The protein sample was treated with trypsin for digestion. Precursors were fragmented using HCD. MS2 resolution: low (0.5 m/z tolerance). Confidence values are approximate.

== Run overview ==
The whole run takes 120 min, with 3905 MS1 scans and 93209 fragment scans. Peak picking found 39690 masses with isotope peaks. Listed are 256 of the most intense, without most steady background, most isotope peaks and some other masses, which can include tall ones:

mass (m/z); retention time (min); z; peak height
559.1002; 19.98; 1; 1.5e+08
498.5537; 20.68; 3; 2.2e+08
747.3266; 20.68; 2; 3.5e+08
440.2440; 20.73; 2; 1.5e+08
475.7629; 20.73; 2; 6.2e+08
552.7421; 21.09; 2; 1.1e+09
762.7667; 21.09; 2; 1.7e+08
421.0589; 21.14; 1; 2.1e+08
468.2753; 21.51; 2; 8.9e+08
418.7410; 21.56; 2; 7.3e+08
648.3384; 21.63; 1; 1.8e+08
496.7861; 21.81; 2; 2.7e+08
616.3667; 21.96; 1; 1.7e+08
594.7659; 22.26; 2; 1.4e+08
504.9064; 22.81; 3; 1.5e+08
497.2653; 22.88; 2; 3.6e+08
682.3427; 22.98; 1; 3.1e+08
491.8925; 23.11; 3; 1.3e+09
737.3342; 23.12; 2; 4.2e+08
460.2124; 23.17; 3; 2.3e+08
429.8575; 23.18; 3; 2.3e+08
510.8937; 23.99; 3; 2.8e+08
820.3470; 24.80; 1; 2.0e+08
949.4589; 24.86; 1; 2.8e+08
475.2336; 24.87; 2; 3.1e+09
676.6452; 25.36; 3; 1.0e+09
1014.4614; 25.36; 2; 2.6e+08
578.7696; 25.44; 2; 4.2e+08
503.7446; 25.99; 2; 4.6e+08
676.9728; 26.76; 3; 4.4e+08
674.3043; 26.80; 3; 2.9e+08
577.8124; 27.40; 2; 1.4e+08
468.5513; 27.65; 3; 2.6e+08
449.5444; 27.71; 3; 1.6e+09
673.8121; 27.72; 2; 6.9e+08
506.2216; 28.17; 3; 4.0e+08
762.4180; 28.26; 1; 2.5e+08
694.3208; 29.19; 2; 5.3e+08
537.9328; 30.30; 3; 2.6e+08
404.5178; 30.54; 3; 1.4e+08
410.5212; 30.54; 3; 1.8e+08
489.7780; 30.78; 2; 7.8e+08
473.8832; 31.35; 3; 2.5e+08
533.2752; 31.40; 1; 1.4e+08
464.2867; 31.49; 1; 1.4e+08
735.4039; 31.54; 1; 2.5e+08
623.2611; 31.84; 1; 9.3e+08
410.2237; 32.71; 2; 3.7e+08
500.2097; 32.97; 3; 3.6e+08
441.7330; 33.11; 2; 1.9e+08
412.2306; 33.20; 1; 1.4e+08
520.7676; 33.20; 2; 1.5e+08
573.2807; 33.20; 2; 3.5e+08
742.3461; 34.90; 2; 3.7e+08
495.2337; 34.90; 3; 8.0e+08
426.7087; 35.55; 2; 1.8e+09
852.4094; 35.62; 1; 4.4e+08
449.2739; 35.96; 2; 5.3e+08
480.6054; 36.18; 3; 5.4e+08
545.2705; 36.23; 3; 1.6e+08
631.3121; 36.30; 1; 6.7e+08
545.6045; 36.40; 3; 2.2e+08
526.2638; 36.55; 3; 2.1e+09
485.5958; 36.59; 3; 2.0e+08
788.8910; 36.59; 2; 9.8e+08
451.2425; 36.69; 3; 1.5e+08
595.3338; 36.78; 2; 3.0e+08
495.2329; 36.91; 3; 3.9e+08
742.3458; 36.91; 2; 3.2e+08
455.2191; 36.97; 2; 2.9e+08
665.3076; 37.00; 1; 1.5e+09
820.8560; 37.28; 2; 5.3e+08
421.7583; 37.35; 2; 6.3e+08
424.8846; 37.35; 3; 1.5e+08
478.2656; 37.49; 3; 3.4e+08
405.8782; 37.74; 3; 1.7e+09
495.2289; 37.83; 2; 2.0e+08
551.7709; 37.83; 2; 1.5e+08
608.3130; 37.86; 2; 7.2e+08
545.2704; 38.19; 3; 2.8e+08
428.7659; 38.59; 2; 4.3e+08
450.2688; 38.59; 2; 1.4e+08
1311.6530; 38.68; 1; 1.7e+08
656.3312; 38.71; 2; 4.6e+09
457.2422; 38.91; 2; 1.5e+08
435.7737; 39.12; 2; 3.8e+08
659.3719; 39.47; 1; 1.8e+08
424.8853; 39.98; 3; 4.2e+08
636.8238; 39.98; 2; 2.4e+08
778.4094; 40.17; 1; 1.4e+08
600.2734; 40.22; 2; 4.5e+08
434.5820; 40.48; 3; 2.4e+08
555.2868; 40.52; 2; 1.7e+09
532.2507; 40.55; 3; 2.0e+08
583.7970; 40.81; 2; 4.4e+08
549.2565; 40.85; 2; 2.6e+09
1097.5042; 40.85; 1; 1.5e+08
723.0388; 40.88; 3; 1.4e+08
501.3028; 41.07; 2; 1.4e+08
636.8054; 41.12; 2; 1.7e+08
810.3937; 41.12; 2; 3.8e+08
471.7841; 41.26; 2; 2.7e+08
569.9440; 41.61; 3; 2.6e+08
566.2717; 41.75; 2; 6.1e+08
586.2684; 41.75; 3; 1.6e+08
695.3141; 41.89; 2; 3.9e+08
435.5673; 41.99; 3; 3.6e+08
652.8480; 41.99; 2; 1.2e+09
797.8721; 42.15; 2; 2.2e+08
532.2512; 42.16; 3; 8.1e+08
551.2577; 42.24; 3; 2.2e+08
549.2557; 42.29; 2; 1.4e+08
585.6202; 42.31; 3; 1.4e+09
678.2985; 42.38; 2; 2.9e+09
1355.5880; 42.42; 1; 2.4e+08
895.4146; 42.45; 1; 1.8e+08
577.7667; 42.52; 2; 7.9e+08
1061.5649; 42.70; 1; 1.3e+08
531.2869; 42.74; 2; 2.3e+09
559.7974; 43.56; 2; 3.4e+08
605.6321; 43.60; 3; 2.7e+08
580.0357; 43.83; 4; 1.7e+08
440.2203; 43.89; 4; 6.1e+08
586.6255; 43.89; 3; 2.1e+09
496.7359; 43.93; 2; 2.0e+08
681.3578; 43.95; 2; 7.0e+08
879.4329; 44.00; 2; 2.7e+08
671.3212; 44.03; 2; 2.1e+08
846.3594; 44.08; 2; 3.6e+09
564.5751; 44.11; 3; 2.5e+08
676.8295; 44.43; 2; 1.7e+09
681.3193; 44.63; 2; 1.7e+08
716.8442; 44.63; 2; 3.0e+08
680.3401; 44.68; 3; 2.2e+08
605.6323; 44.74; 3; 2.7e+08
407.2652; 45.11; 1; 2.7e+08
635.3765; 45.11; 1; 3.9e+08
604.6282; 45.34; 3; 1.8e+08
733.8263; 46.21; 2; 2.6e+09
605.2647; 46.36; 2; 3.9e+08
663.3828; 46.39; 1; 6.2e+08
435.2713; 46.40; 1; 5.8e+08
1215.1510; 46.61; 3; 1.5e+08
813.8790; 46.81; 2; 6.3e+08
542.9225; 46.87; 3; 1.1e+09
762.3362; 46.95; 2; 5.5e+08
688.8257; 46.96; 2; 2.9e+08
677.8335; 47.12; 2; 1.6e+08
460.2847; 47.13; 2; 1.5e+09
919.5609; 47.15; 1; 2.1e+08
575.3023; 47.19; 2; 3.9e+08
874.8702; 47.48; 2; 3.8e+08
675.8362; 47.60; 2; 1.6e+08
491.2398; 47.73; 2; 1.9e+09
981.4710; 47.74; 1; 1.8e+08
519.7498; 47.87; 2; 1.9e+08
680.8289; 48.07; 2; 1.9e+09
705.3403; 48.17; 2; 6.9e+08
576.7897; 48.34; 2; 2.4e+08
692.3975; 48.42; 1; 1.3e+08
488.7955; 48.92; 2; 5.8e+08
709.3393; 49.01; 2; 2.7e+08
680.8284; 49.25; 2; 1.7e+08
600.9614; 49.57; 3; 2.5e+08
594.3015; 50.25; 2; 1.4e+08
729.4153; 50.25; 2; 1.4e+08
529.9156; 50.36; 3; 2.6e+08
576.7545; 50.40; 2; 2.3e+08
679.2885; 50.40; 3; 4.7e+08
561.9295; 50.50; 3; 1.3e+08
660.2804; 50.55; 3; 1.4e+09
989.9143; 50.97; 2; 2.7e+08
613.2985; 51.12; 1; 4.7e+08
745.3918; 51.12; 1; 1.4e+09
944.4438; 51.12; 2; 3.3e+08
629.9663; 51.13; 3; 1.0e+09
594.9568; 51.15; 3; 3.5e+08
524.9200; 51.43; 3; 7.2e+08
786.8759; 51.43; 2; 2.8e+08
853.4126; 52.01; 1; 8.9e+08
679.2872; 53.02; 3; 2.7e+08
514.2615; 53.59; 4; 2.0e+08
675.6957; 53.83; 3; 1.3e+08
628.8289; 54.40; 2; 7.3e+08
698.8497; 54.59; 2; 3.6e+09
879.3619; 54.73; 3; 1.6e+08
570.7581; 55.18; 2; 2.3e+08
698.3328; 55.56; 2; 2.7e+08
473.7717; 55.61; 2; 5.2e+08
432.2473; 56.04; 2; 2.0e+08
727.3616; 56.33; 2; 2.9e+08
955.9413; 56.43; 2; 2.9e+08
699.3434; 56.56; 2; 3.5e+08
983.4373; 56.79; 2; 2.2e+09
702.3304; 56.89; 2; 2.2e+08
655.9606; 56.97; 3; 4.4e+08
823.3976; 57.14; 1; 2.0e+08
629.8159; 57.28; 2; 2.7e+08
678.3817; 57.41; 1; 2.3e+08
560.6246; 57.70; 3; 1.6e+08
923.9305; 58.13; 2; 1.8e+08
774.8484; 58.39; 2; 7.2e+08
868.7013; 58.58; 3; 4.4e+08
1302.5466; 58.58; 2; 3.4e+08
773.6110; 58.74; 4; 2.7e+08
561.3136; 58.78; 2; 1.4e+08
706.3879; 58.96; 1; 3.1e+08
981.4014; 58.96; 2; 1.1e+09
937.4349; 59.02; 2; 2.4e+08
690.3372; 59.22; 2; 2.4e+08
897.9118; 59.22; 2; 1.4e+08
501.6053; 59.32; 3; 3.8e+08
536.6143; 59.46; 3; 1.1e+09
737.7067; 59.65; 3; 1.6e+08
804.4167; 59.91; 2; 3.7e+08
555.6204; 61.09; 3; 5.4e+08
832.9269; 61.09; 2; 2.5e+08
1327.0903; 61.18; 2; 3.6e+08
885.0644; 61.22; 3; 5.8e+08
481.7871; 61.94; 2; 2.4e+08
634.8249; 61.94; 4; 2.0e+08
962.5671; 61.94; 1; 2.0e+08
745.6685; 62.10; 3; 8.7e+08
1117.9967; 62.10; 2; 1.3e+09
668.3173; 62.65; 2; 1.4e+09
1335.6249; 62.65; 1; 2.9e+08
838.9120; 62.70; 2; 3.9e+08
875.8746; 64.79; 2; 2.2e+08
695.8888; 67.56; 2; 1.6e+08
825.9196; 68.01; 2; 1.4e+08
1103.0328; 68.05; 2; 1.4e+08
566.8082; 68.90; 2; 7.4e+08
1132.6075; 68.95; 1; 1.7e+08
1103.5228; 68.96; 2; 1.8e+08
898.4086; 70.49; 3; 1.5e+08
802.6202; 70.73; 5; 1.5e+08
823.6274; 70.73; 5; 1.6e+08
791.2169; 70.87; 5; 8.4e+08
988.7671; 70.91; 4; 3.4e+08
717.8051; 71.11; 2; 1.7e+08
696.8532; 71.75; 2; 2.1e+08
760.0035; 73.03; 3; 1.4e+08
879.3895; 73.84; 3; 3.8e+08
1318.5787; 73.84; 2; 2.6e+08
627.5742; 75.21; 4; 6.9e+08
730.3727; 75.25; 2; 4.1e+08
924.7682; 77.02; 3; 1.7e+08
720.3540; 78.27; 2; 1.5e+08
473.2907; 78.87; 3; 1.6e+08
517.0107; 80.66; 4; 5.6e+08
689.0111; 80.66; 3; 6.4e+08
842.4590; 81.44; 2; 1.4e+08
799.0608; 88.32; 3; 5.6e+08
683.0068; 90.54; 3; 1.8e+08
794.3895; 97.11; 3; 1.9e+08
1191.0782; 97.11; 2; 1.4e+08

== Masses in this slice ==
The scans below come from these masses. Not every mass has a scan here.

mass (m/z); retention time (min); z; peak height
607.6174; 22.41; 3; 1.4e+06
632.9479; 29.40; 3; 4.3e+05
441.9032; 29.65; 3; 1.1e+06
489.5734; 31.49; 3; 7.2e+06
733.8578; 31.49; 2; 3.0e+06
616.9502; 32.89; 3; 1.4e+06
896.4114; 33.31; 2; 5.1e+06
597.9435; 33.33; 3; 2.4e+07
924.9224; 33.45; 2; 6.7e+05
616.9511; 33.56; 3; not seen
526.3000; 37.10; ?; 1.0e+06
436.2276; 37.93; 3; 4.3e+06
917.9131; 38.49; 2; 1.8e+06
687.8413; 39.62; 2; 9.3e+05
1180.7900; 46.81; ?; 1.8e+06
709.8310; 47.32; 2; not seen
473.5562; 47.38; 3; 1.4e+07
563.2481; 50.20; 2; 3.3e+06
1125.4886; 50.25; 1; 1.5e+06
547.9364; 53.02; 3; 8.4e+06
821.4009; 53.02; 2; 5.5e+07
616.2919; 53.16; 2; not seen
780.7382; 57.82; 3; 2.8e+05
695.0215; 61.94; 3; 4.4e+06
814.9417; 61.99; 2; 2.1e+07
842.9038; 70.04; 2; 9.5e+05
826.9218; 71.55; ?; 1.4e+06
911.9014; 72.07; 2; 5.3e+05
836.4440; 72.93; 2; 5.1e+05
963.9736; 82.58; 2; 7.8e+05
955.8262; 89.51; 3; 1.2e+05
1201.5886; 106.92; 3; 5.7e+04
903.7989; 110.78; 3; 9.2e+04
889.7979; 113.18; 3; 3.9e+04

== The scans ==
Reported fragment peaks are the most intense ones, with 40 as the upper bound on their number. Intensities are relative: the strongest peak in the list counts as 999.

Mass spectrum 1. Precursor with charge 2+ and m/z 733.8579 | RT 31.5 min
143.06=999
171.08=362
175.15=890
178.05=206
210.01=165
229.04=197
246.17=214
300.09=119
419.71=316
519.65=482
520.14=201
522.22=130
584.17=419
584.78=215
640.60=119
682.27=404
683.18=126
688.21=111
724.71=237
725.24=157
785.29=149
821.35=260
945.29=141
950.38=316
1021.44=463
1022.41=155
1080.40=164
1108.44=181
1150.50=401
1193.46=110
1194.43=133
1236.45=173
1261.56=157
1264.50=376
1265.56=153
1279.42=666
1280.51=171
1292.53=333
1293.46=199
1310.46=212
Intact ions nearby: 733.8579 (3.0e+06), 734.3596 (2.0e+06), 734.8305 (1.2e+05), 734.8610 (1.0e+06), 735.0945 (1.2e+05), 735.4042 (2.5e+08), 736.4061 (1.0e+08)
Potential peptides:
1) AVEEAERC[+57.0215]YLAR | confident, 99%
Peak identities: 175.15 (y1) | 246.17 (y2) | 522.22 (y4) | 682.27 (y5) | 419.71 (y6 2+) | 519.65 (y8 2+) | 584.17 (y9 2+) | 171.08 (b2) | 300.09 (b3) | 785.29 (b7) | 945.29 (b8) | 1108.44 (b9) | 1292.53 (b11) | 229.04 (y2-NH3) | 821.35 (y6-NH3) | 950.38 (y7-NH3) | 1021.44 (y8-NH3) | 1150.50 (y9-NH3) | 143.06 (a2) | 1080.40 (a9) | 724.71 (p-H2O 2+) | 683.18 (y5 isotope) | 1022.41 (y8-NH3 isotope) | 1293.46 (b11 isotope)

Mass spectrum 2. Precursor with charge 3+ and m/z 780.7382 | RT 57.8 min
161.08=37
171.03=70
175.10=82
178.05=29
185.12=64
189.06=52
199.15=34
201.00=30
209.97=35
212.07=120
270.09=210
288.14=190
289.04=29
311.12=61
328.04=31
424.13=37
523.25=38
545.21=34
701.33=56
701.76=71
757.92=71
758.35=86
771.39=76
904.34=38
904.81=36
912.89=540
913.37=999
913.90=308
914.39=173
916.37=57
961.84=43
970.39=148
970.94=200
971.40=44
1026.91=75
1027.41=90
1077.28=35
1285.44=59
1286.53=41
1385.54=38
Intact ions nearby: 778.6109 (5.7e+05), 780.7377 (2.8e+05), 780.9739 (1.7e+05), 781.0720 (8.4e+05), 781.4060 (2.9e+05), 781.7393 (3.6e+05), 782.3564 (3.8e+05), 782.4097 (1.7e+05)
Potential peptides:
1) STVLDPNVLVTC[+57.0215]NRPEQEIR | fairly confident, 95%
Peak identities: 175.10 (y1) | 545.21 (y4) | 771.39 (y6) | 701.33 (y11 2+) | 758.35 (y12 2+) | 913.37 (y15 2+) | 970.94 (y16 2+) | 189.06 (b2) | 171.03 (b2-H2O) | 161.08 (a2) | 270.09 (b3-H2O or y2-H2O) | 288.14 (b3 or y2) | 1027.41 (y17 2+ or b18 2+)

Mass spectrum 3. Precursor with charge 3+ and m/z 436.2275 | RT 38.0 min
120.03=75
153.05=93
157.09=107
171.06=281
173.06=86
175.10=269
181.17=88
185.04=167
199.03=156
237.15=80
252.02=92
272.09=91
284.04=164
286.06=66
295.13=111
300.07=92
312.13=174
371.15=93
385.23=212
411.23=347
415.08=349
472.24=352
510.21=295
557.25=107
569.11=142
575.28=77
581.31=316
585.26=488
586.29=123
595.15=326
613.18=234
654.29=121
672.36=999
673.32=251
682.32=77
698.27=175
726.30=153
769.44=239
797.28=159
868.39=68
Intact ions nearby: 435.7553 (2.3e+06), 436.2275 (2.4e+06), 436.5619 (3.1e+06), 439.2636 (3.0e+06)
Potential peptides:
1) C[+39.9949]RDPTLAVVHR | leaning, 75%
Peak identities: 175.10 (y1) | 312.13 (y2) | 411.23 (y3) | 510.21 (y4) | 581.31 (y5) | 300.07 (b2) | 415.08 (b3) | 613.18 (b5) | 726.30 (b6) | 797.28 (b7) | 157.09 (y1-H2O) | 295.13 (y2-NH3) | 595.15 (b5-H2O) | 272.09 (a2) | 868.39 (a8)

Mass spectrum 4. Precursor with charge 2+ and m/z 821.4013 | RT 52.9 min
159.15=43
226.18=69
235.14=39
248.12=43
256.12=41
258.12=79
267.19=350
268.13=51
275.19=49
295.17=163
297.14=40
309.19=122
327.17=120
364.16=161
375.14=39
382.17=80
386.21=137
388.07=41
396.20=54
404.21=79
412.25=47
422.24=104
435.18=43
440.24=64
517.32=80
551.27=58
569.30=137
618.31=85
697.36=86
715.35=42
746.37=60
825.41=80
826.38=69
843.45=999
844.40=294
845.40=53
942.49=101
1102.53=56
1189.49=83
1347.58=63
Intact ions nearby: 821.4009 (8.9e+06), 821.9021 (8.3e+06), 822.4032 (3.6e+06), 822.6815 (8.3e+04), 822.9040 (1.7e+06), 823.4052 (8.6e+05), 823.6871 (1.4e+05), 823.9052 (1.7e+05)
Potential peptides:
1) FFSASC[+57.0215]VPGATIEQK | confident, 99%
Peak identities: 275.19 (y2) | 404.21 (y3) | 517.32 (y4) | 618.31 (y5) | 746.37 (y7) | 843.45 (y8) | 422.24 (y8 2+) | 942.49 (y9) | 1102.53 (y10) | 1189.49 (y11) | 1347.58 (y13) | 295.17 (b2) | 382.17 (b3) | 258.12 (y2-NH3) | 386.21 (y3-H2O) | 825.41 (y8-H2O) | 364.16 (b3-H2O) | 435.18 (b4-H2O) | 267.19 (a2) | 844.40 (y8 isotope)

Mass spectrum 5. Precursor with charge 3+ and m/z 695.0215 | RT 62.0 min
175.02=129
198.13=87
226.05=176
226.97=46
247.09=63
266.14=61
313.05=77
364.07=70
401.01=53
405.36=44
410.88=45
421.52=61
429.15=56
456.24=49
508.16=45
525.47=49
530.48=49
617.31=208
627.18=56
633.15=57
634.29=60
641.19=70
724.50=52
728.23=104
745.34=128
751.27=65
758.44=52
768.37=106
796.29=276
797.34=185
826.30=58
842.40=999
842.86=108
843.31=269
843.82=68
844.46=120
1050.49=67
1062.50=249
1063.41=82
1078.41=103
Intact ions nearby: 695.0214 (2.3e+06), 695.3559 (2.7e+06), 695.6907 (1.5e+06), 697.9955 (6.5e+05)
Potential peptides:
1) KLDEFYPQGYPQSLIER | confident, 99%
Peak identities: 175.02 (y1) | 617.31 (y5) | 745.34 (y6) | 842.40 (y7) | 1062.50 (y9) | 633.15 (b5) | 796.29 (b6) | 1078.41 (b9) | 728.23 (y6-NH3) | 768.37 (a6 or b13-H2O 2+) | 1063.41 (y9 isotope)

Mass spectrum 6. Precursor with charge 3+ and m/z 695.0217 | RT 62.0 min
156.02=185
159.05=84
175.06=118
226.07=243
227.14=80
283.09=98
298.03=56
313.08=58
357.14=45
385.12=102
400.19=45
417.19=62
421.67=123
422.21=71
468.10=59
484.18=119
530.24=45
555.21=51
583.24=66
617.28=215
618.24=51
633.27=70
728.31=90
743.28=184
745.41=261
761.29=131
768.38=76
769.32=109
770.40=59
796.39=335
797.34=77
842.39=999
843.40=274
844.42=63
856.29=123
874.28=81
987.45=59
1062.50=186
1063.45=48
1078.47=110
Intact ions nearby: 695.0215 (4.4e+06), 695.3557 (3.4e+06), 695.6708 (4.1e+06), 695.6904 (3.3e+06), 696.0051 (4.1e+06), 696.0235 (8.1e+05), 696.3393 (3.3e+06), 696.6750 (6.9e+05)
Same precursor as scan 5 and at about the same time. The peaks in common include that scan's b5, b6, b9, y1, y5, y6, y7 and y9.
Potential peptides:
1) KLDEFYPQGYPQSLIER | confident, 99%
Peak identities: 175.06 (y1) | 417.19 (y3) | 530.24 (y4) | 617.28 (y5) | 745.41 (y6) | 842.39 (y7) | 421.67 (y7 2+) | 1062.50 (y9) | 357.14 (b3) | 633.27 (b5) | 796.39 (b6) | 1078.47 (b9) | 400.19 (y3-NH3) | 728.31 (y6-NH3) | 987.45 (y8-H2O) | 468.10 (b4-H2O) | 618.24 (y5 isotope) | 797.34 (b6 isotope) | 843.40 (y7 isotope) | 1063.45 (y9 isotope)

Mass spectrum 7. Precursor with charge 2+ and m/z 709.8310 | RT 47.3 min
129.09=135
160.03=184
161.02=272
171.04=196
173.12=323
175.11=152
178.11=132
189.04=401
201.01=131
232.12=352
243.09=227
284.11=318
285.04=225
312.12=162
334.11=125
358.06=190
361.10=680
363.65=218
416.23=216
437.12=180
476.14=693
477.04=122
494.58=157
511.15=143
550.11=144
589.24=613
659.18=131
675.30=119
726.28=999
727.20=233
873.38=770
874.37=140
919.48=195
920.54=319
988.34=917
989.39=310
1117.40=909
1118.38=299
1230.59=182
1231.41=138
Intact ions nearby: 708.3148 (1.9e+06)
Potential peptides:
1) TSLEDFHLDEGR | confident, 99%
Peak identities: 175.11 (y1) | 232.12 (y2) | 361.10 (y3) | 476.14 (y4) | 589.24 (y5) | 726.28 (y6) | 363.65 (y6 2+) | 873.38 (y7) | 437.12 (y7 2+) | 988.34 (y8) | 494.58 (y8 2+) | 1117.40 (y9) | 1230.59 (y10) | 659.18 (y11 2+) | 189.04 (b2) | 171.04 (b2-H2O) | 284.11 (b3-H2O) | 675.30 (b6-H2O) | 161.02 (a2) | 477.04 (y4 isotope) | 727.20 (y6 isotope) | 874.37 (y7 isotope) | 989.39 (y8 isotope) | 1118.38 (y9 isotope) | 1231.41 (y10 isotope)

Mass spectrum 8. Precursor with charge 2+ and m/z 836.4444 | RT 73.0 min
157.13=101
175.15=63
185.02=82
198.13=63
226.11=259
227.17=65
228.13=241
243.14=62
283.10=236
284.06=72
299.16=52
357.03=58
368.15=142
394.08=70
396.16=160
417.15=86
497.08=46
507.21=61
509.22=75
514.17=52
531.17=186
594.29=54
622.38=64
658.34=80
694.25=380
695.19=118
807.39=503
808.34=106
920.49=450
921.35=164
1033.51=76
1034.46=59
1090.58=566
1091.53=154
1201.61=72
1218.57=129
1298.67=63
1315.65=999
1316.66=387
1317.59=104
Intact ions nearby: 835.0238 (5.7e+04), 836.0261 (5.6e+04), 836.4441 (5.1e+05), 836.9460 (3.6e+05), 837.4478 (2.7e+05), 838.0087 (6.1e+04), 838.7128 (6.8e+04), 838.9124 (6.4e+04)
Potential peptides:
1) [+43.0058]-ALEPQGLLLYNGNAR | leaning, 75%
Peak identities: 175.15 (y1) | 417.15 (y4) | 531.17 (y5) | 694.25 (y6) | 807.39 (y7) | 920.49 (y8) | 1033.51 (y9) | 1090.58 (y10) | 1218.57 (y11) | 1315.65 (y12) | 658.34 (y12 2+) | 357.03 (b3) | 157.13 (y1-H2O) | 514.17 (y5-NH3) | 1201.61 (y11-NH3) | 1298.67 (y12-NH3) | 622.38 (b6-NH3) | 228.13 (b2 or y2-H2O) | 695.19 (y6 isotope) | 808.34 (y7 isotope) | 921.35 (y8 isotope) | 1034.46 (y9 isotope) | 1091.53 (y10 isotope) | 1316.66 (y12 isotope)

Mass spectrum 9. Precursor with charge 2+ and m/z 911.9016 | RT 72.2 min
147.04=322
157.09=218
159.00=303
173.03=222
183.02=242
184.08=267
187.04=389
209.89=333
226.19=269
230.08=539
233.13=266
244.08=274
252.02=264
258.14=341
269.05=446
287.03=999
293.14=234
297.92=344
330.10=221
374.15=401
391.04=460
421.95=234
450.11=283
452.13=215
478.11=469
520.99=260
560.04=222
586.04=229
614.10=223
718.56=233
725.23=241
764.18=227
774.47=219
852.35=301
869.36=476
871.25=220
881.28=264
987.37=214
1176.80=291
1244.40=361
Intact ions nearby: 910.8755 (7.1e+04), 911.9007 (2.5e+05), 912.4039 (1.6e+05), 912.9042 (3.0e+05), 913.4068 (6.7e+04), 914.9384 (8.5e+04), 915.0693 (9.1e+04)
Potential peptides:
1) [+43.0058]-DAGYEFDIC[+57.0215]FTSVQK | leaning, 80%
Peak identities: 147.04 (y1) | 374.15 (y3) | 869.36 (y7) | 1244.40 (y10) | 159.00 (b1) | 230.08 (b2) | 287.03 (b3) | 450.11 (b4) | 852.35 (y7-NH3) | 269.05 (b3-H2O)

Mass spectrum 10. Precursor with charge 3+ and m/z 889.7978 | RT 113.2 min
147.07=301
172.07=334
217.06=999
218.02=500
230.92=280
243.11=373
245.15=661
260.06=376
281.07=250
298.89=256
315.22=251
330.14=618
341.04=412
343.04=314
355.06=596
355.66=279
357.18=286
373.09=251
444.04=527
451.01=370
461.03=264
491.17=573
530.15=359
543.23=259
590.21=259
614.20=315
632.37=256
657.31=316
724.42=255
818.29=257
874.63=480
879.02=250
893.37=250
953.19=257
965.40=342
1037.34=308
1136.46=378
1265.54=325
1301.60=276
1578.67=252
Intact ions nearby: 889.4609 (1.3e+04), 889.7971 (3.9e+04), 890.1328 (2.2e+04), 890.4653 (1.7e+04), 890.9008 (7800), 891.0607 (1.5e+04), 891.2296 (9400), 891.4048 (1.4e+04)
Potential peptides:
1) MLTDLESAINSLIEVYHNYSLLK via the M+1 peak | confident, 99%
Peak identities: 147.07 (y1) | 260.06 (y2) | 373.09 (y3) | 874.63 (y7) | 1037.34 (y8) | 1136.46 (y9) | 1265.54 (y10) | 1578.67 (y13) | 245.15 (b2) | 461.03 (b4) | 965.40 (b17 2+) | 355.06 (y3-H2O) | 217.06 (a2) | 230.92 (y4 2+ or b4 2+)

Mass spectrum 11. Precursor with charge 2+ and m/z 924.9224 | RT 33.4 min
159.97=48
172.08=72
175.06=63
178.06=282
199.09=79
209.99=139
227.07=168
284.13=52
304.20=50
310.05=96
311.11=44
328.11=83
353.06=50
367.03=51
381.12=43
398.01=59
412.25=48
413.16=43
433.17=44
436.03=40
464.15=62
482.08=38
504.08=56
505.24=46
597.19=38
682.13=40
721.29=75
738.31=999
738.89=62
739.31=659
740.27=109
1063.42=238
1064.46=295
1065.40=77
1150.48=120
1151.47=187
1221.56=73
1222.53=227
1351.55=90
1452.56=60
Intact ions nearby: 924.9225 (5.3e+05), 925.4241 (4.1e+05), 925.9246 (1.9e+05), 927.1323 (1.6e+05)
Potential peptides:
1) [+57.0215]-GGPETEASPLDPHAEER | leaning, 65%
Peak identities: 175.06 (y1) | 304.20 (y2) | 433.17 (y3) | 504.08 (y4) | 738.31 (y6) | 1063.42 (y9) | 1150.48 (y10) | 1221.56 (y11) | 172.08 (b2) | 398.01 (b4) | 721.29 (y6-NH3) | 381.12 (b4-NH3)

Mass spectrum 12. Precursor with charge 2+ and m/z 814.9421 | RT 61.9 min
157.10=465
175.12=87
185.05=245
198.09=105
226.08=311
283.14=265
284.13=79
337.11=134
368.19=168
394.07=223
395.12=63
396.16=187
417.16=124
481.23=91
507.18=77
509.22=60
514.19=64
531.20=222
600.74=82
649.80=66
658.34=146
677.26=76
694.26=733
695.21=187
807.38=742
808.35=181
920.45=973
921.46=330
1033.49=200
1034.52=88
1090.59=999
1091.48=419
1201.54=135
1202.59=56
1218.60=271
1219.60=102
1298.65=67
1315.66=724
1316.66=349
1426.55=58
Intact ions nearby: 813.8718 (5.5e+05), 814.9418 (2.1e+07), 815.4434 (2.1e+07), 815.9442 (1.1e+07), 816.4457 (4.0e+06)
Potential peptides:
1) ALEPQGLLLYNGNAR | confident, 99%
Peak identities: 175.12 (y1) | 417.16 (y4) | 531.20 (y5) | 694.26 (y6) | 807.38 (y7) | 920.45 (y8) | 1033.49 (y9) | 1090.59 (y10) | 1218.60 (y11) | 1315.66 (y12) | 658.34 (y12 2+) | 185.05 (b2) | 514.19 (y5-NH3) | 677.26 (y6-NH3) | 1201.54 (y11-NH3) | 1298.65 (y12-NH3) | 1426.55 (y13-H2O) | 157.10 (a2) | 695.21 (y6 isotope) | 808.35 (y7 isotope) | 921.46 (y8 isotope) | 1034.52 (y9 isotope) | 1091.48 (y10 isotope) | 1202.59 (y11-NH3 isotope) | 1219.60 (y11 isotope) | 1316.66 (y12 isotope)

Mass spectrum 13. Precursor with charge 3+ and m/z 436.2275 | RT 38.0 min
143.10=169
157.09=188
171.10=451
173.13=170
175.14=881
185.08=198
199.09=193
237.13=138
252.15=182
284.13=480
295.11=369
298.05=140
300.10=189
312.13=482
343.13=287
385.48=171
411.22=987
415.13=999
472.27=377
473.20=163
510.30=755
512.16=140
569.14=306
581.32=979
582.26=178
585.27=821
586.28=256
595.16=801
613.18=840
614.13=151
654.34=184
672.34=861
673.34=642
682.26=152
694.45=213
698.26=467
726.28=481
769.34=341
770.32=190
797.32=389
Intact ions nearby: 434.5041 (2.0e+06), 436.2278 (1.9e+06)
Potential peptides:
1) C[+39.9949]RDPTLAVVHR | leaning, 75%
Peak identities: 175.14 (y1) | 312.13 (y2) | 411.22 (y3) | 510.30 (y4) | 581.32 (y5) | 694.45 (y6) | 300.10 (b2) | 415.13 (b3) | 512.16 (b4) | 613.18 (b5) | 726.28 (b6) | 797.32 (b7) | 157.09 (y1-H2O) | 298.05 (b5-H2O 2+) | 614.13 (b5 isotope)

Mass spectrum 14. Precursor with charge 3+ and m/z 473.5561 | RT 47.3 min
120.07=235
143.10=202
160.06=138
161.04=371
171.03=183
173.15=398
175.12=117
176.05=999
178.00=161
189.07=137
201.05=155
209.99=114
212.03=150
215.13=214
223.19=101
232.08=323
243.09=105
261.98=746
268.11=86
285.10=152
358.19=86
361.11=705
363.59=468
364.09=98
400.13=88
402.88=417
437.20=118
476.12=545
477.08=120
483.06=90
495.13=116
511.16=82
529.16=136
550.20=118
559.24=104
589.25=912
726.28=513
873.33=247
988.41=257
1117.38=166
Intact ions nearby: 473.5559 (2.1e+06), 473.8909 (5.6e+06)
Same neutral mass as scan 7, in a different charge state and at about the same time. Shared peaks include that scan's y4, y5, y6, y6 2+, y7, y7 2+, y8 and y9.
Potential peptides:
1) TSLEDFHLDEGR | confident, 99%
Peak identities: 175.12 (y1) | 232.08 (y2) | 361.11 (y3) | 476.12 (y4) | 589.25 (y5) | 726.28 (y6) | 363.59 (y6 2+) | 243.09 (y6 3+) | 873.33 (y7) | 437.20 (y7 2+) | 988.41 (y8) | 495.13 (y8 2+) | 1117.38 (y9) | 559.24 (y9 2+) | 189.07 (b2) | 215.13 (y2-NH3) | 550.20 (y9-H2O 2+) | 171.03 (b2-H2O) | 161.04 (a2) | 120.07 (imm. F) | 477.08 (y4 isotope)

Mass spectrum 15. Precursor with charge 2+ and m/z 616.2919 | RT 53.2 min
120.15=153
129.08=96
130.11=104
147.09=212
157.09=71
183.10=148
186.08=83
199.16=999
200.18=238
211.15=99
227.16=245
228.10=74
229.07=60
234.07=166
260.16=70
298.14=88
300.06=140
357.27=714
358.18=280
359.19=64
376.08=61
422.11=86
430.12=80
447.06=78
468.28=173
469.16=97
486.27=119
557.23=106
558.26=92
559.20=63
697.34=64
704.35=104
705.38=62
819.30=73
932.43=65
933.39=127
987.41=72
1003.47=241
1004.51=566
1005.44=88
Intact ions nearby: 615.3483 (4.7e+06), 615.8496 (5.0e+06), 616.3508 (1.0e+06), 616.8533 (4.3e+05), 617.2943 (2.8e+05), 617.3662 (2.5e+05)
Potential peptides:
1) NFC[+57.0215]LFQSTSK | leaning, 80%
Peak identities: 147.09 (y1) | 697.34 (y6) | 129.08 (y1-H2O) | 130.11 (y1-NH3) | 234.07 (y2 or a2) | 422.11 (b3 or y4) | 120.15 (imm. F)

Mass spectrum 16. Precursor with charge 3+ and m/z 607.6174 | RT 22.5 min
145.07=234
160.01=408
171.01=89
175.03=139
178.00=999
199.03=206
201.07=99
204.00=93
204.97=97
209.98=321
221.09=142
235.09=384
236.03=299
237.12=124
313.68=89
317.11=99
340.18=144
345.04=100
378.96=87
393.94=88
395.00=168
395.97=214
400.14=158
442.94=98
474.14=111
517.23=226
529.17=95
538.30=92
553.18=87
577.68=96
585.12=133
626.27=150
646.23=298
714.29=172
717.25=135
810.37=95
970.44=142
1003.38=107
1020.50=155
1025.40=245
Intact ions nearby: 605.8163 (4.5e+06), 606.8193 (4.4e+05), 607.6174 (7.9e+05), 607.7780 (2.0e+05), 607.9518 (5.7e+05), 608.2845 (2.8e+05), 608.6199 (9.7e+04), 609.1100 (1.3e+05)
Potential peptides: not identified

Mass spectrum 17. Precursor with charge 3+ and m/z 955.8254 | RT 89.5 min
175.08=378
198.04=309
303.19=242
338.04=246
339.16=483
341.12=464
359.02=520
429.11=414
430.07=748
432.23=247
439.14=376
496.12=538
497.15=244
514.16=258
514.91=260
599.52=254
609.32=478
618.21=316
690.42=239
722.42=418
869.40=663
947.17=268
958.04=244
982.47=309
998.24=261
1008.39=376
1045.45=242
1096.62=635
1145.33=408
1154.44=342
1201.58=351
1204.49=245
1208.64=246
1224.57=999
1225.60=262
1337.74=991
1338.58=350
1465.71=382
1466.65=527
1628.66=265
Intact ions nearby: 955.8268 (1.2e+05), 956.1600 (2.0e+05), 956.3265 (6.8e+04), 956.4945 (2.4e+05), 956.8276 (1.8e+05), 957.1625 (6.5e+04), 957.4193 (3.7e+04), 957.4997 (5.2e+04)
Potential peptides:
1) QSC[+57.0215]ALYQTLGDYKLQNLFLIGYTR | confident, 99%
Peak identities: 175.08 (y1) | 439.14 (y3) | 496.12 (y4) | 609.32 (y5) | 722.42 (y6) | 869.40 (y7) | 982.47 (y8) | 1096.62 (y9) | 1224.57 (y10) | 1337.74 (y11) | 1465.71 (y12) | 1628.66 (y13) | 1008.39 (y17 2+) | 198.04 (b2-H2O) | 359.02 (b3-NH3) | 429.11 (b4-H2O) | 430.07 (b4-NH3) | 497.15 (y4 isotope) | 1225.60 (y10 isotope) | 1338.58 (y11 isotope)

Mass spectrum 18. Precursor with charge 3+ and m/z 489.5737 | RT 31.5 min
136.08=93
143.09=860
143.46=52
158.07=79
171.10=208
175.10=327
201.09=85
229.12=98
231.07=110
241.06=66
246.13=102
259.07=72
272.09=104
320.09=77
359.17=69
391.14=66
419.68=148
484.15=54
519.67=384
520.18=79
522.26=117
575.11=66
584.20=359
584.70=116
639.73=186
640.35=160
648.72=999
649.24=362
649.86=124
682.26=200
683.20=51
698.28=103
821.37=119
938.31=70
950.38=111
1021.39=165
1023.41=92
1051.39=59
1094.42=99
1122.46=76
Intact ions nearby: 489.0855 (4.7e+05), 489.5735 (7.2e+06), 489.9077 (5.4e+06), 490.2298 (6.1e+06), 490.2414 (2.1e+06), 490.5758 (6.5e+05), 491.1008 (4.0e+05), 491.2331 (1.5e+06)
The same neutral mass as scan 1, in a different charge state and at about the same time. Recurring here: scan 1's b2, y1, y2, y4, y5, y6 2+, y8 2+ and y9 2+.
Potential peptides:
1) AVEEAERC[+57.0215]YLAR | confident, 99%
Peak identities: 175.10 (y1) | 246.13 (y2) | 359.17 (y3) | 522.26 (y4) | 682.26 (y5) | 419.68 (y6 2+) | 484.15 (y7 2+) | 519.67 (y8 2+) | 584.20 (y9 2+) | 648.72 (y10 2+) | 698.28 (y11 2+) | 171.10 (b2) | 158.07 (y1-NH3) | 229.12 (y2-NH3) | 821.37 (y6-NH3) | 950.38 (y7-NH3) | 639.73 (y10-H2O 2+) | 143.09 (a2) | 272.09 (a3) | 136.08 (imm. Y) | 683.20 (y5 isotope)

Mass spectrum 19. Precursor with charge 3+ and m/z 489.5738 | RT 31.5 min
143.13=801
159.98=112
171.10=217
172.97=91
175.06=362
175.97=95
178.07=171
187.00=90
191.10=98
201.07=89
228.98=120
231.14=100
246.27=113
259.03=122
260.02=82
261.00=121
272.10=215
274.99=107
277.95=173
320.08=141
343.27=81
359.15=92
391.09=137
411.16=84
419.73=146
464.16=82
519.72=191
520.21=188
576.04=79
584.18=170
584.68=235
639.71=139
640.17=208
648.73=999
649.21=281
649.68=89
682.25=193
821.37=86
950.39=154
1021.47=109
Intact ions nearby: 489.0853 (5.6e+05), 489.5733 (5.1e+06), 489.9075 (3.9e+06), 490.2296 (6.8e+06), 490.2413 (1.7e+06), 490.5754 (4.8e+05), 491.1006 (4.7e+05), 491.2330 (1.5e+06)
The same precursor as scan 18 and at about the same time. The peaks in common include scan 18's y1, y2, y3, y5, y6 2+, y8 2+, y9 2+ and y10 2+.
Potential peptides:
1) AVEEAERC[+57.0215]YLAR | confident, 99%
Peak identities: 175.06 (y1) | 246.27 (y2) | 359.15 (y3) | 682.25 (y5) | 419.73 (y6 2+) | 519.72 (y8 2+) | 584.68 (y9 2+) | 648.73 (y10 2+) | 171.10 (b2) | 576.04 (y9-NH3 2+) | 464.16 (b8-H2O 2+) | 143.13 (a2) | 272.10 (a3)

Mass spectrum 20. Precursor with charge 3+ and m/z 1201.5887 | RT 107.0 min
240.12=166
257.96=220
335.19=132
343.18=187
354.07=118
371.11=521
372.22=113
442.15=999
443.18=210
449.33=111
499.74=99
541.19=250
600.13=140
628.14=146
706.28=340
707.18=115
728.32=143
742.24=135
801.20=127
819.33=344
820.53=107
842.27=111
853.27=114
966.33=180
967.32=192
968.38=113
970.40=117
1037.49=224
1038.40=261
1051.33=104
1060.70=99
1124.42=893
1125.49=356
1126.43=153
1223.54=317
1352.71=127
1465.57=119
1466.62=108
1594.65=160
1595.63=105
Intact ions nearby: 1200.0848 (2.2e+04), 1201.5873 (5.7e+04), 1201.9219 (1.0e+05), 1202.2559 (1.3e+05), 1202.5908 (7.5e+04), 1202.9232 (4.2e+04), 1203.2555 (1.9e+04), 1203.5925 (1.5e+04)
Potential peptides:
1) [+43.0058]-DVLAVIEKPTGSEQPAGC[+57.0215]LENQVSAFLEEIC[+57.0215]R | doubtful, 35%
Peak identities: 335.19 (y2) | 706.28 (y5) | 819.33 (y6) | 966.33 (y7) | 1037.49 (y8) | 1124.42 (y9) | 1223.54 (y10) | 1465.57 (y12) | 1594.65 (y13) | 257.96 (b2) | 371.11 (b3) | 442.15 (b4) | 541.19 (b5) | 240.12 (b2-H2O) | 1060.70 (b20-H2O 2+) | 343.18 (a3) | 354.07 (y5 2+ or b3-NH3) | 1038.40 (y18-NH3 2+ or y18-H2O 2+) | 372.22 (b3 isotope) | 443.18 (b4 isotope) | 707.18 (y5 isotope) | 1125.49 (y9 isotope) | 1466.62 (y12 isotope) | 1595.63 (y13 isotope)

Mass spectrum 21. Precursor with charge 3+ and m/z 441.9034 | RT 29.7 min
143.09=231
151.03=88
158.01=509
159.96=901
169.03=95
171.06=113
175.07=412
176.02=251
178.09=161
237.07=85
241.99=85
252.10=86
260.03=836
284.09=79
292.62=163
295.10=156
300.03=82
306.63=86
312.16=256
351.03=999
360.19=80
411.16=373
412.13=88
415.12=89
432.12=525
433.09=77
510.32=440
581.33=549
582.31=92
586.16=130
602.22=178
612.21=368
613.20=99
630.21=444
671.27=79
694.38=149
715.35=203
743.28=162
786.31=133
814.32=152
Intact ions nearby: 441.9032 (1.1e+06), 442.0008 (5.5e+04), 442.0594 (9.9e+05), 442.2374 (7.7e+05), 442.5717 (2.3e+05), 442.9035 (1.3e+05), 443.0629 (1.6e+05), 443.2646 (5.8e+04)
Potential peptides:
1) C[+57.0215]RDPTLAVVHR | confident, 99%
Peak identities: 175.07 (y1) | 312.16 (y2) | 411.16 (y3) | 510.32 (y4) | 581.33 (y5) | 694.38 (y6) | 432.12 (b3) | 630.21 (b5) | 743.28 (b6) | 814.32 (b7) | 158.01 (y1-NH3) | 295.10 (y2-NH3) | 300.03 (b2-NH3) | 415.12 (b3-NH3) | 612.21 (b5-H2O) | 306.63 (b5-H2O 2+) | 412.13 (y3 isotope) | 433.09 (b3 isotope) | 613.20 (b5-H2O isotope)

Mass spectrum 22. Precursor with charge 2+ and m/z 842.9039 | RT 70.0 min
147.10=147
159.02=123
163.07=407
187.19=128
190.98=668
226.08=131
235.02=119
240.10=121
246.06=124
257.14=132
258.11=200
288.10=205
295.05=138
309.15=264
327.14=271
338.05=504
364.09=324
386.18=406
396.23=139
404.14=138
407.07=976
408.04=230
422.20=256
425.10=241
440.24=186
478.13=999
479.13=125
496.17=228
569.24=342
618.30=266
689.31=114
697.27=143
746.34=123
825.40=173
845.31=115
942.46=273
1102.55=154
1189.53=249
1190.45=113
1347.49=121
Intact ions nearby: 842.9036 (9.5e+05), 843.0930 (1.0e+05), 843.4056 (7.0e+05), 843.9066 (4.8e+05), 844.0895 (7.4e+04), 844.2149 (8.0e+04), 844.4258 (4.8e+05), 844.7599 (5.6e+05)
Compared with scan 4, this peptide measures about 43.01 Da heavier. Recurring here: that scan's y3, y5, y7, y8 2+, y9, y10, y11 and y13. Moved by the same mass: scan 4's b2 to 338.05, b3 to 425.10.
Potential peptides:
1) [+43.0058]-FFSASC[+57.0215]VPGATIEQK | fairly confident, 90%
Peak identities: 147.10 (y1) | 404.14 (y3) | 618.30 (y5) | 689.31 (y6) | 746.34 (y7) | 422.20 (y8 2+) | 942.46 (y9) | 1102.55 (y10) | 1189.53 (y11) | 1347.49 (y13) | 190.98 (b1) | 338.05 (b2) | 425.10 (b3) | 496.17 (b4) | 257.14 (y2-H2O) | 258.11 (y2-NH3) | 386.18 (y3-H2O) | 825.40 (y8-H2O) | 407.07 (b3-H2O) | 478.13 (b4-H2O) | 163.07 (a1) | 408.04 (b3-H2O isotope) | 479.13 (b4-H2O isotope) | 1190.45 (y11 isotope)

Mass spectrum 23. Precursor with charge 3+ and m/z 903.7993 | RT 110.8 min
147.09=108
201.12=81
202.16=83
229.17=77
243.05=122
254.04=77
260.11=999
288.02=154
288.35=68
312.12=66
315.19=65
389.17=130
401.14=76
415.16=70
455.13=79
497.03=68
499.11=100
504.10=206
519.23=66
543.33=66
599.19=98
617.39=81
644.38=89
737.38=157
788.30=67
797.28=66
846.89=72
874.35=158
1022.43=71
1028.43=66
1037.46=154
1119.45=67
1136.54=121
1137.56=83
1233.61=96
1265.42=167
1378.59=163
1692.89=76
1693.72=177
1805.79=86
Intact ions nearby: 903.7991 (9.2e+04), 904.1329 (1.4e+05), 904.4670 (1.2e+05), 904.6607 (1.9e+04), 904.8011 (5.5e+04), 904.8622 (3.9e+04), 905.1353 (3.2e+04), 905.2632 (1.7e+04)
Potential peptides:
1) [+43.0058]-MLTDLESAINSLIEVYHNYSLLK | fairly confident, 85%
Peak identities: 147.09 (y1) | 260.11 (y2) | 312.12 (y5 2+) | 737.38 (y6) | 874.35 (y7) | 1037.46 (y8) | 519.23 (y8 2+) | 1136.54 (y9) | 1265.42 (y10) | 1378.59 (y11) | 1692.89 (y14) | 846.89 (y14 2+) | 1805.79 (y15) | 288.02 (b2) | 389.17 (b3) | 504.10 (b4) | 617.39 (b5) | 243.05 (y2-NH3) | 1119.45 (y9-NH3) | 599.19 (b5-H2O) | 1137.56 (y9 isotope)

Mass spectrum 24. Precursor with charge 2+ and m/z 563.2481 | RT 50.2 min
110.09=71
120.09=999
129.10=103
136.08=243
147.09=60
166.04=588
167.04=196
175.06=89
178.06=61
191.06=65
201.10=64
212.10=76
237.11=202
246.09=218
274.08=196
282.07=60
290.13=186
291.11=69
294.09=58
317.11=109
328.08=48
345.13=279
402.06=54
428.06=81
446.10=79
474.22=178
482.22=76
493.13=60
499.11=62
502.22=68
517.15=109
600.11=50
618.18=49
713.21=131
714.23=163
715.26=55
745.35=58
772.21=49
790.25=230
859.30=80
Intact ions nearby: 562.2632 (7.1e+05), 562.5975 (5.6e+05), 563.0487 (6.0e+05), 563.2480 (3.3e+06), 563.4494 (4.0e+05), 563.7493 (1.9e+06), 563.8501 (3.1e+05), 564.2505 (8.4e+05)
Potential peptides:
1) C[+57.0215]LAEGSGDVAF | confident, 99%
Peak identities: 166.04 (y1) | 237.11 (y2) | 274.08 (b2) | 345.13 (b3) | 474.22 (b4) | 618.18 (b6) | 790.25 (b8) | 328.08 (b3-NH3) | 772.21 (b8-H2O) | 246.09 (a2) | 317.11 (a3) | 446.10 (a4) | 120.09 (imm. F)

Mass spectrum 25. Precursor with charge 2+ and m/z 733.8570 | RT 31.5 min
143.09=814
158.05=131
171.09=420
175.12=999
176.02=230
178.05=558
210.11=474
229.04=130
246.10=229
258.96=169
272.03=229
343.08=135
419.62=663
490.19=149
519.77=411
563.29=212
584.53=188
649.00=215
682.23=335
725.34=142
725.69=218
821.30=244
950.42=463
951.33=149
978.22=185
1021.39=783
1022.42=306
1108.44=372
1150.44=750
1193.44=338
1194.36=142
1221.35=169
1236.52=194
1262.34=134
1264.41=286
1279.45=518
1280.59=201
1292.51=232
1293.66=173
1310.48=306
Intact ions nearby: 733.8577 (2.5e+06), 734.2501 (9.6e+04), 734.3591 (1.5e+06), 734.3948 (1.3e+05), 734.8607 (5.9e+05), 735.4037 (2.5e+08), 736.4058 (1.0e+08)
The same neutral mass as scan 19, in a different charge state and at about the same time. Shared peaks include scan 19's b2, y1, y2, y5, y6 2+, y8 2+, y9 2+ and y10 2+.
Potential peptides:
1) AVEEAERC[+57.0215]YLAR | confident, 99%
Peak identities: 175.12 (y1) | 246.10 (y2) | 682.23 (y5) | 419.62 (y6 2+) | 519.77 (y8 2+) | 584.53 (y9 2+) | 649.00 (y10 2+) | 171.09 (b2) | 1108.44 (b9) | 1292.51 (b11) | 158.05 (y1-NH3) | 229.04 (y2-NH3) | 821.30 (y6-NH3) | 950.42 (y7-NH3) | 143.09 (a2) | 272.03 (a3) | 951.33 (y7-NH3 isotope) | 1293.66 (b11 isotope)

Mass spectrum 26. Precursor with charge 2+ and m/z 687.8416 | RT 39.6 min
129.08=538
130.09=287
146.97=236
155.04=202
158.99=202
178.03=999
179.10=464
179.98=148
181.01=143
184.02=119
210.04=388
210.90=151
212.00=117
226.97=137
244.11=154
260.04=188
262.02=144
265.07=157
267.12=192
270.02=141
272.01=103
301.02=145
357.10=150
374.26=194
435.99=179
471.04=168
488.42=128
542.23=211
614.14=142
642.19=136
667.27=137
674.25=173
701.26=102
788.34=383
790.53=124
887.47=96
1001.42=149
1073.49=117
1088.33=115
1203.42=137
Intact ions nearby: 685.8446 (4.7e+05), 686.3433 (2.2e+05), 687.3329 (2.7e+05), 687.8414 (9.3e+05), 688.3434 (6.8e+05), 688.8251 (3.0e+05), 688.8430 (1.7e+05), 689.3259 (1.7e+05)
Potential peptides:
1) [+43.0058]-KDSNVNWNNLK | fairly confident, 85%
Peak identities: 146.97 (y1) | 260.04 (y2) | 374.26 (y3) | 674.25 (y5) | 788.34 (y6) | 1088.33 (y9) | 1203.42 (y10) | 701.26 (b6) | 129.08 (y1-H2O) | 270.02 (b2-NH3) | 471.04 (b4-NH3) | 357.10 (b3-NH3 or y3-NH3) | 488.42 (y4 or b4) | 887.47 (y7 or b7) | 1001.42 (y8 or b8) | 158.99 (imm. W)

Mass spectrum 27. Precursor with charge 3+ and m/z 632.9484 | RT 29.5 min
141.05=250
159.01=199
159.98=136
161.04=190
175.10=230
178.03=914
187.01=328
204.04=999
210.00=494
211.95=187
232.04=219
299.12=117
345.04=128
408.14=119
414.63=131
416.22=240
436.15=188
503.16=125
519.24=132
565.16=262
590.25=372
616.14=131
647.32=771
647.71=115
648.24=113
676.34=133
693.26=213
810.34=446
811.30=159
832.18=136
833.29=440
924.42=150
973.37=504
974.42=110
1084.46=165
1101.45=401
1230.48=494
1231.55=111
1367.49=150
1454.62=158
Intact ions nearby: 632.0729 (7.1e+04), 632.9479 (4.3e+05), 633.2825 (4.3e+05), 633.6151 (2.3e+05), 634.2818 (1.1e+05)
Potential peptides:
1) C[+57.0215]APNSHEQYYGSSGALR | confident, 99%
Peak identities: 175.10 (y1) | 416.22 (y4) | 503.16 (y5) | 590.25 (y6) | 647.32 (y7) | 810.34 (y8) | 973.37 (y9) | 1101.45 (y10) | 1230.48 (y11) | 616.14 (y11 2+) | 1367.49 (y12) | 1454.62 (y13) | 833.29 (y15 2+) | 232.04 (b2) | 924.42 (b8) | 1084.46 (y10-NH3) | 204.04 (a2) | 811.30 (y8 isotope) | 974.42 (y9 isotope) | 1231.55 (y11 isotope)

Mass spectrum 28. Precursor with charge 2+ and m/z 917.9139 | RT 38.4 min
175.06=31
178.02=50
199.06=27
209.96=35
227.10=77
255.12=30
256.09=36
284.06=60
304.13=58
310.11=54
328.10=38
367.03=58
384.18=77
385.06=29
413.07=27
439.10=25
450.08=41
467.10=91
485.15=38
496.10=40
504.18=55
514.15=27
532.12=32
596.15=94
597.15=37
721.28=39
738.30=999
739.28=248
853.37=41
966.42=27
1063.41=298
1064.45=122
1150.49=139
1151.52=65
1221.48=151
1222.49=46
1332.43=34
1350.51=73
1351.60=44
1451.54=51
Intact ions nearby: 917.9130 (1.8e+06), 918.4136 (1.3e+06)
Potential peptides:
1) [+43.0058]-GGPETEASPLDPHAEER | leaning, 80%
Peak identities: 175.06 (y1) | 304.13 (y2) | 504.18 (y4) | 738.30 (y6) | 853.37 (y7) | 966.42 (y8) | 1063.41 (y9) | 532.12 (y9 2+) | 1150.49 (y10) | 1221.48 (y11) | 1350.51 (y12) | 1451.54 (y13) | 255.12 (b3) | 384.18 (b4) | 485.15 (b5) | 721.28 (y6-NH3) | 367.03 (b4-NH3) | 467.10 (b5-H2O) | 596.15 (b6-H2O) | 227.10 (a3) | 739.28 (y6 isotope) | 1064.45 (y9 isotope) | 1151.52 (y10 isotope) | 1222.49 (y11 isotope) | 1351.60 (y12 isotope)

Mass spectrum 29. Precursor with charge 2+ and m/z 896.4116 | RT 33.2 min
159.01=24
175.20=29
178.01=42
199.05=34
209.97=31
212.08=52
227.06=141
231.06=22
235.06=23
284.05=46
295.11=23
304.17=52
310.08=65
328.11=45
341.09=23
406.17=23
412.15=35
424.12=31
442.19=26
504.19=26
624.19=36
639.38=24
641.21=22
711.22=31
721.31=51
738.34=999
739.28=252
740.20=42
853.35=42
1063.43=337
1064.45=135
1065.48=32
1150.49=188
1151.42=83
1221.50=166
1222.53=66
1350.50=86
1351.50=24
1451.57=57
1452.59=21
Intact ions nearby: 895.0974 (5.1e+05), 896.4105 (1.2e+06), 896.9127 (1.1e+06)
Potential peptides:
1) GGPETEASPLDPHAEER | confident, 99%
Peak identities: 175.20 (y1) | 304.17 (y2) | 504.19 (y4) | 641.21 (y5) | 738.34 (y6) | 853.35 (y7) | 1063.43 (y9) | 1150.49 (y10) | 1221.50 (y11) | 1350.50 (y12) | 1451.57 (y13) | 212.08 (b3) | 341.09 (b4) | 442.19 (b5) | 721.31 (y6-NH3) | 424.12 (b5-H2O) | 711.22 (b8-H2O) | 739.28 (y6 isotope) | 1064.45 (y9 isotope) | 1222.53 (y11 isotope) | 1351.50 (y12 isotope) | 1452.59 (y13 isotope)

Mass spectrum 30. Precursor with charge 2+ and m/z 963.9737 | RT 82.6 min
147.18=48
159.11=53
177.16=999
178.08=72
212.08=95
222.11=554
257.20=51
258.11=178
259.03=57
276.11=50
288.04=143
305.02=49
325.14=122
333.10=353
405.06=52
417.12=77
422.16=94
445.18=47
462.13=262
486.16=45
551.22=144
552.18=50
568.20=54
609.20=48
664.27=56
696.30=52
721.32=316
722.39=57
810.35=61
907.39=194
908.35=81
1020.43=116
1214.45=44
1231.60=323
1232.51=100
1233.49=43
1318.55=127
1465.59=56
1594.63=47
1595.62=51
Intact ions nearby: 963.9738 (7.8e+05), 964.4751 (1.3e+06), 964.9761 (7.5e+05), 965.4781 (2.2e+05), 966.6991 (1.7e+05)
Potential peptides:
1) [+57.0215]-FQEFSPNLWGLEFQK | leaning, 70%
Peak identities: 147.18 (y1) | 422.16 (y3) | 551.22 (y4) | 664.27 (y5) | 721.32 (y6) | 907.39 (y7) | 568.20 (y9 2+) | 1231.60 (y10) | 1318.55 (y11) | 1465.59 (y12) | 1594.63 (y13) | 333.10 (b2) | 462.13 (b3) | 609.20 (b4) | 696.30 (b5) | 257.20 (y2-H2O) | 258.11 (y2-NH3) | 405.06 (y3-NH3) | 1214.45 (y10-NH3) | 177.16 (a1) | 305.02 (a2) | 1020.43 (b8 or y8) | 159.11 (imm. W) | 552.18 (y4 isotope) | 722.39 (y6 isotope) | 908.35 (y7 isotope) | 1232.51 (y10 isotope) | 1595.62 (y13 isotope)

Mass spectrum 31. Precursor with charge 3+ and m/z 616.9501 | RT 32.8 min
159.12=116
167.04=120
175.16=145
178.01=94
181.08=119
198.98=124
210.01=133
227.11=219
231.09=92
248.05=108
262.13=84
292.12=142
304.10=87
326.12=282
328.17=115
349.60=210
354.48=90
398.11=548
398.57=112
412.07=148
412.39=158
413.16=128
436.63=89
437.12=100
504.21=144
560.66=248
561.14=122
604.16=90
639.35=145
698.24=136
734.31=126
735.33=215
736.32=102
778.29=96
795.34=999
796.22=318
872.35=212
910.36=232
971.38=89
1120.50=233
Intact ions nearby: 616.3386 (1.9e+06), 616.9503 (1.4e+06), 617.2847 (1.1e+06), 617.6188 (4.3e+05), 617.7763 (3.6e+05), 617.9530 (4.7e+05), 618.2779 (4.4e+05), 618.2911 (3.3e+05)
Relative to scan 29, the neutral mass is about 57.02 Da heavier. The peaks in common include scan 29's y1, y2 and y4. Moved by the same mass: scan 29's y5 to 698.24, y6 to 795.34, y7 to 910.36, y9 to 1120.50.
Potential peptides:
1) GGPETEASPLDPH[+57.0215]AEER | tentative, 55%
2) GGPETEASPLDPHAE[+57.0215]ER | doubtful, 15%
Peak identities, taking the likeliest candidate: 175.16 (y1) | 304.10 (y2) | 504.21 (y4) | 698.24 (y5) | 349.60 (y5 2+) | 795.34 (y6) | 398.11 (y6 2+) | 910.36 (y7) | 1120.50 (y9) | 560.66 (y9 2+) | 604.16 (y10 2+) | 778.29 (y6-NH3) | 796.22 (y6 isotope)

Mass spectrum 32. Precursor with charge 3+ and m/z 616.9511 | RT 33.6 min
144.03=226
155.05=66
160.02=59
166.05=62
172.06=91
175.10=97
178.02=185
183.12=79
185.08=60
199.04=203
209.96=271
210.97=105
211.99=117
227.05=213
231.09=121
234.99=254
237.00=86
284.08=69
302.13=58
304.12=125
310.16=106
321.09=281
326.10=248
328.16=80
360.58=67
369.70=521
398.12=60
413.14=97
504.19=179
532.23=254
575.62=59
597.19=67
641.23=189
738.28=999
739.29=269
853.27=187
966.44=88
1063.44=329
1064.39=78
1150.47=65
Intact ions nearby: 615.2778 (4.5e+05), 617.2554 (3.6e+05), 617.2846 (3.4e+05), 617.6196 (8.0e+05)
Against scan 29, the neutral mass is about 57.02 Da heavier. Recurring here: scan 29's y1, y2, y4, y5, y6, y7, y9 and y10. Shifted by that mass: that scan's b4 to 398.12.
Potential peptides:
1) [+57.0215]-GGPETEASPLDPHAEER | leaning, 70%
Peak identities: 175.10 (y1) | 304.12 (y2) | 504.19 (y4) | 641.23 (y5) | 321.09 (y5 2+) | 738.28 (y6) | 369.70 (y6 2+) | 853.27 (y7) | 966.44 (y8) | 1063.44 (y9) | 532.23 (y9 2+) | 1150.47 (y10) | 575.62 (y10 2+) | 172.06 (b2) | 398.12 (b4) | 144.03 (a2) | 739.29 (y6 isotope) | 1064.39 (y9 isotope)

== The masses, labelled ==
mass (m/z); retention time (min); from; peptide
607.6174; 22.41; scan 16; unknown
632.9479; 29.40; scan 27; C[+57.0215]APNSHEQYYGSSGALR
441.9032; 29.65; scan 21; C[+57.0215]RDPTLAVVHR
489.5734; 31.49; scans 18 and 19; AVEEAERC[+57.0215]YLAR
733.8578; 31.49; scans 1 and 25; AVEEAERC[+57.0215]YLAR
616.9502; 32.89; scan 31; GGPETEASPLDPH[+57.0215]AEER (uncertain)
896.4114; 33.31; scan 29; GGPETEASPLDPHAEER
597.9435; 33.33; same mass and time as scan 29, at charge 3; GGPETEASPLDPHAEER
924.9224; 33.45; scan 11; [+57.0215]-GGPETEASPLDPHAEER (uncertain)
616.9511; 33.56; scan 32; [+57.0215]-GGPETEASPLDPHAEER (uncertain)
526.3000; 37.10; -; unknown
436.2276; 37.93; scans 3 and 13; C[+39.9949]RDPTLAVVHR (uncertain)
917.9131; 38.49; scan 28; [+43.0058]-GGPETEASPLDPHAEER (uncertain)
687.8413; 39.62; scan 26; [+43.0058]-KDSNVNWNNLK
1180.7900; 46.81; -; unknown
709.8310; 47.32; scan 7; TSLEDFHLDEGR
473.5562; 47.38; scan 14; TSLEDFHLDEGR
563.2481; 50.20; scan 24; C[+57.0215]LAEGSGDVAF
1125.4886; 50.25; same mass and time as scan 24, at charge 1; C[+57.0215]LAEGSGDVAF
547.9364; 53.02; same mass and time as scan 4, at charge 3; FFSASC[+57.0215]VPGATIEQK
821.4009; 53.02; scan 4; FFSASC[+57.0215]VPGATIEQK
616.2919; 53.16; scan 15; NFC[+57.0215]LFQSTSK (uncertain)
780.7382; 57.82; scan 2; STVLDPNVLVTC[+57.0215]NRPEQEIR
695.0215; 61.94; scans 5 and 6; KLDEFYPQGYPQSLIER
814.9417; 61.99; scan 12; ALEPQGLLLYNGNAR
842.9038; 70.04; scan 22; [+43.0058]-FFSASC[+57.0215]VPGATIEQK
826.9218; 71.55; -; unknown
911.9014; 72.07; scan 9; [+43.0058]-DAGYEFDIC[+57.0215]FTSVQK (uncertain)
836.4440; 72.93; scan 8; [+43.0058]-ALEPQGLLLYNGNAR (uncertain)
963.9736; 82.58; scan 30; [+57.0215]-FQEFSPNLWGLEFQK (uncertain)
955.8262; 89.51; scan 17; QSC[+57.0215]ALYQTLGDYKLQNLFLIGYTR
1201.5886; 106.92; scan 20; [+43.0058]-DVLAVIEKPTGSEQPAGC[+57.0215]LENQVSAFLEEIC[+57.0215]R (only a guess)
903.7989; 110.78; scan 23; [+43.0058]-MLTDLESAINSLIEVYHNYSLLK
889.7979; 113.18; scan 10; MLTDLESAINSLIEVYHNYSLLK via the M+1 peak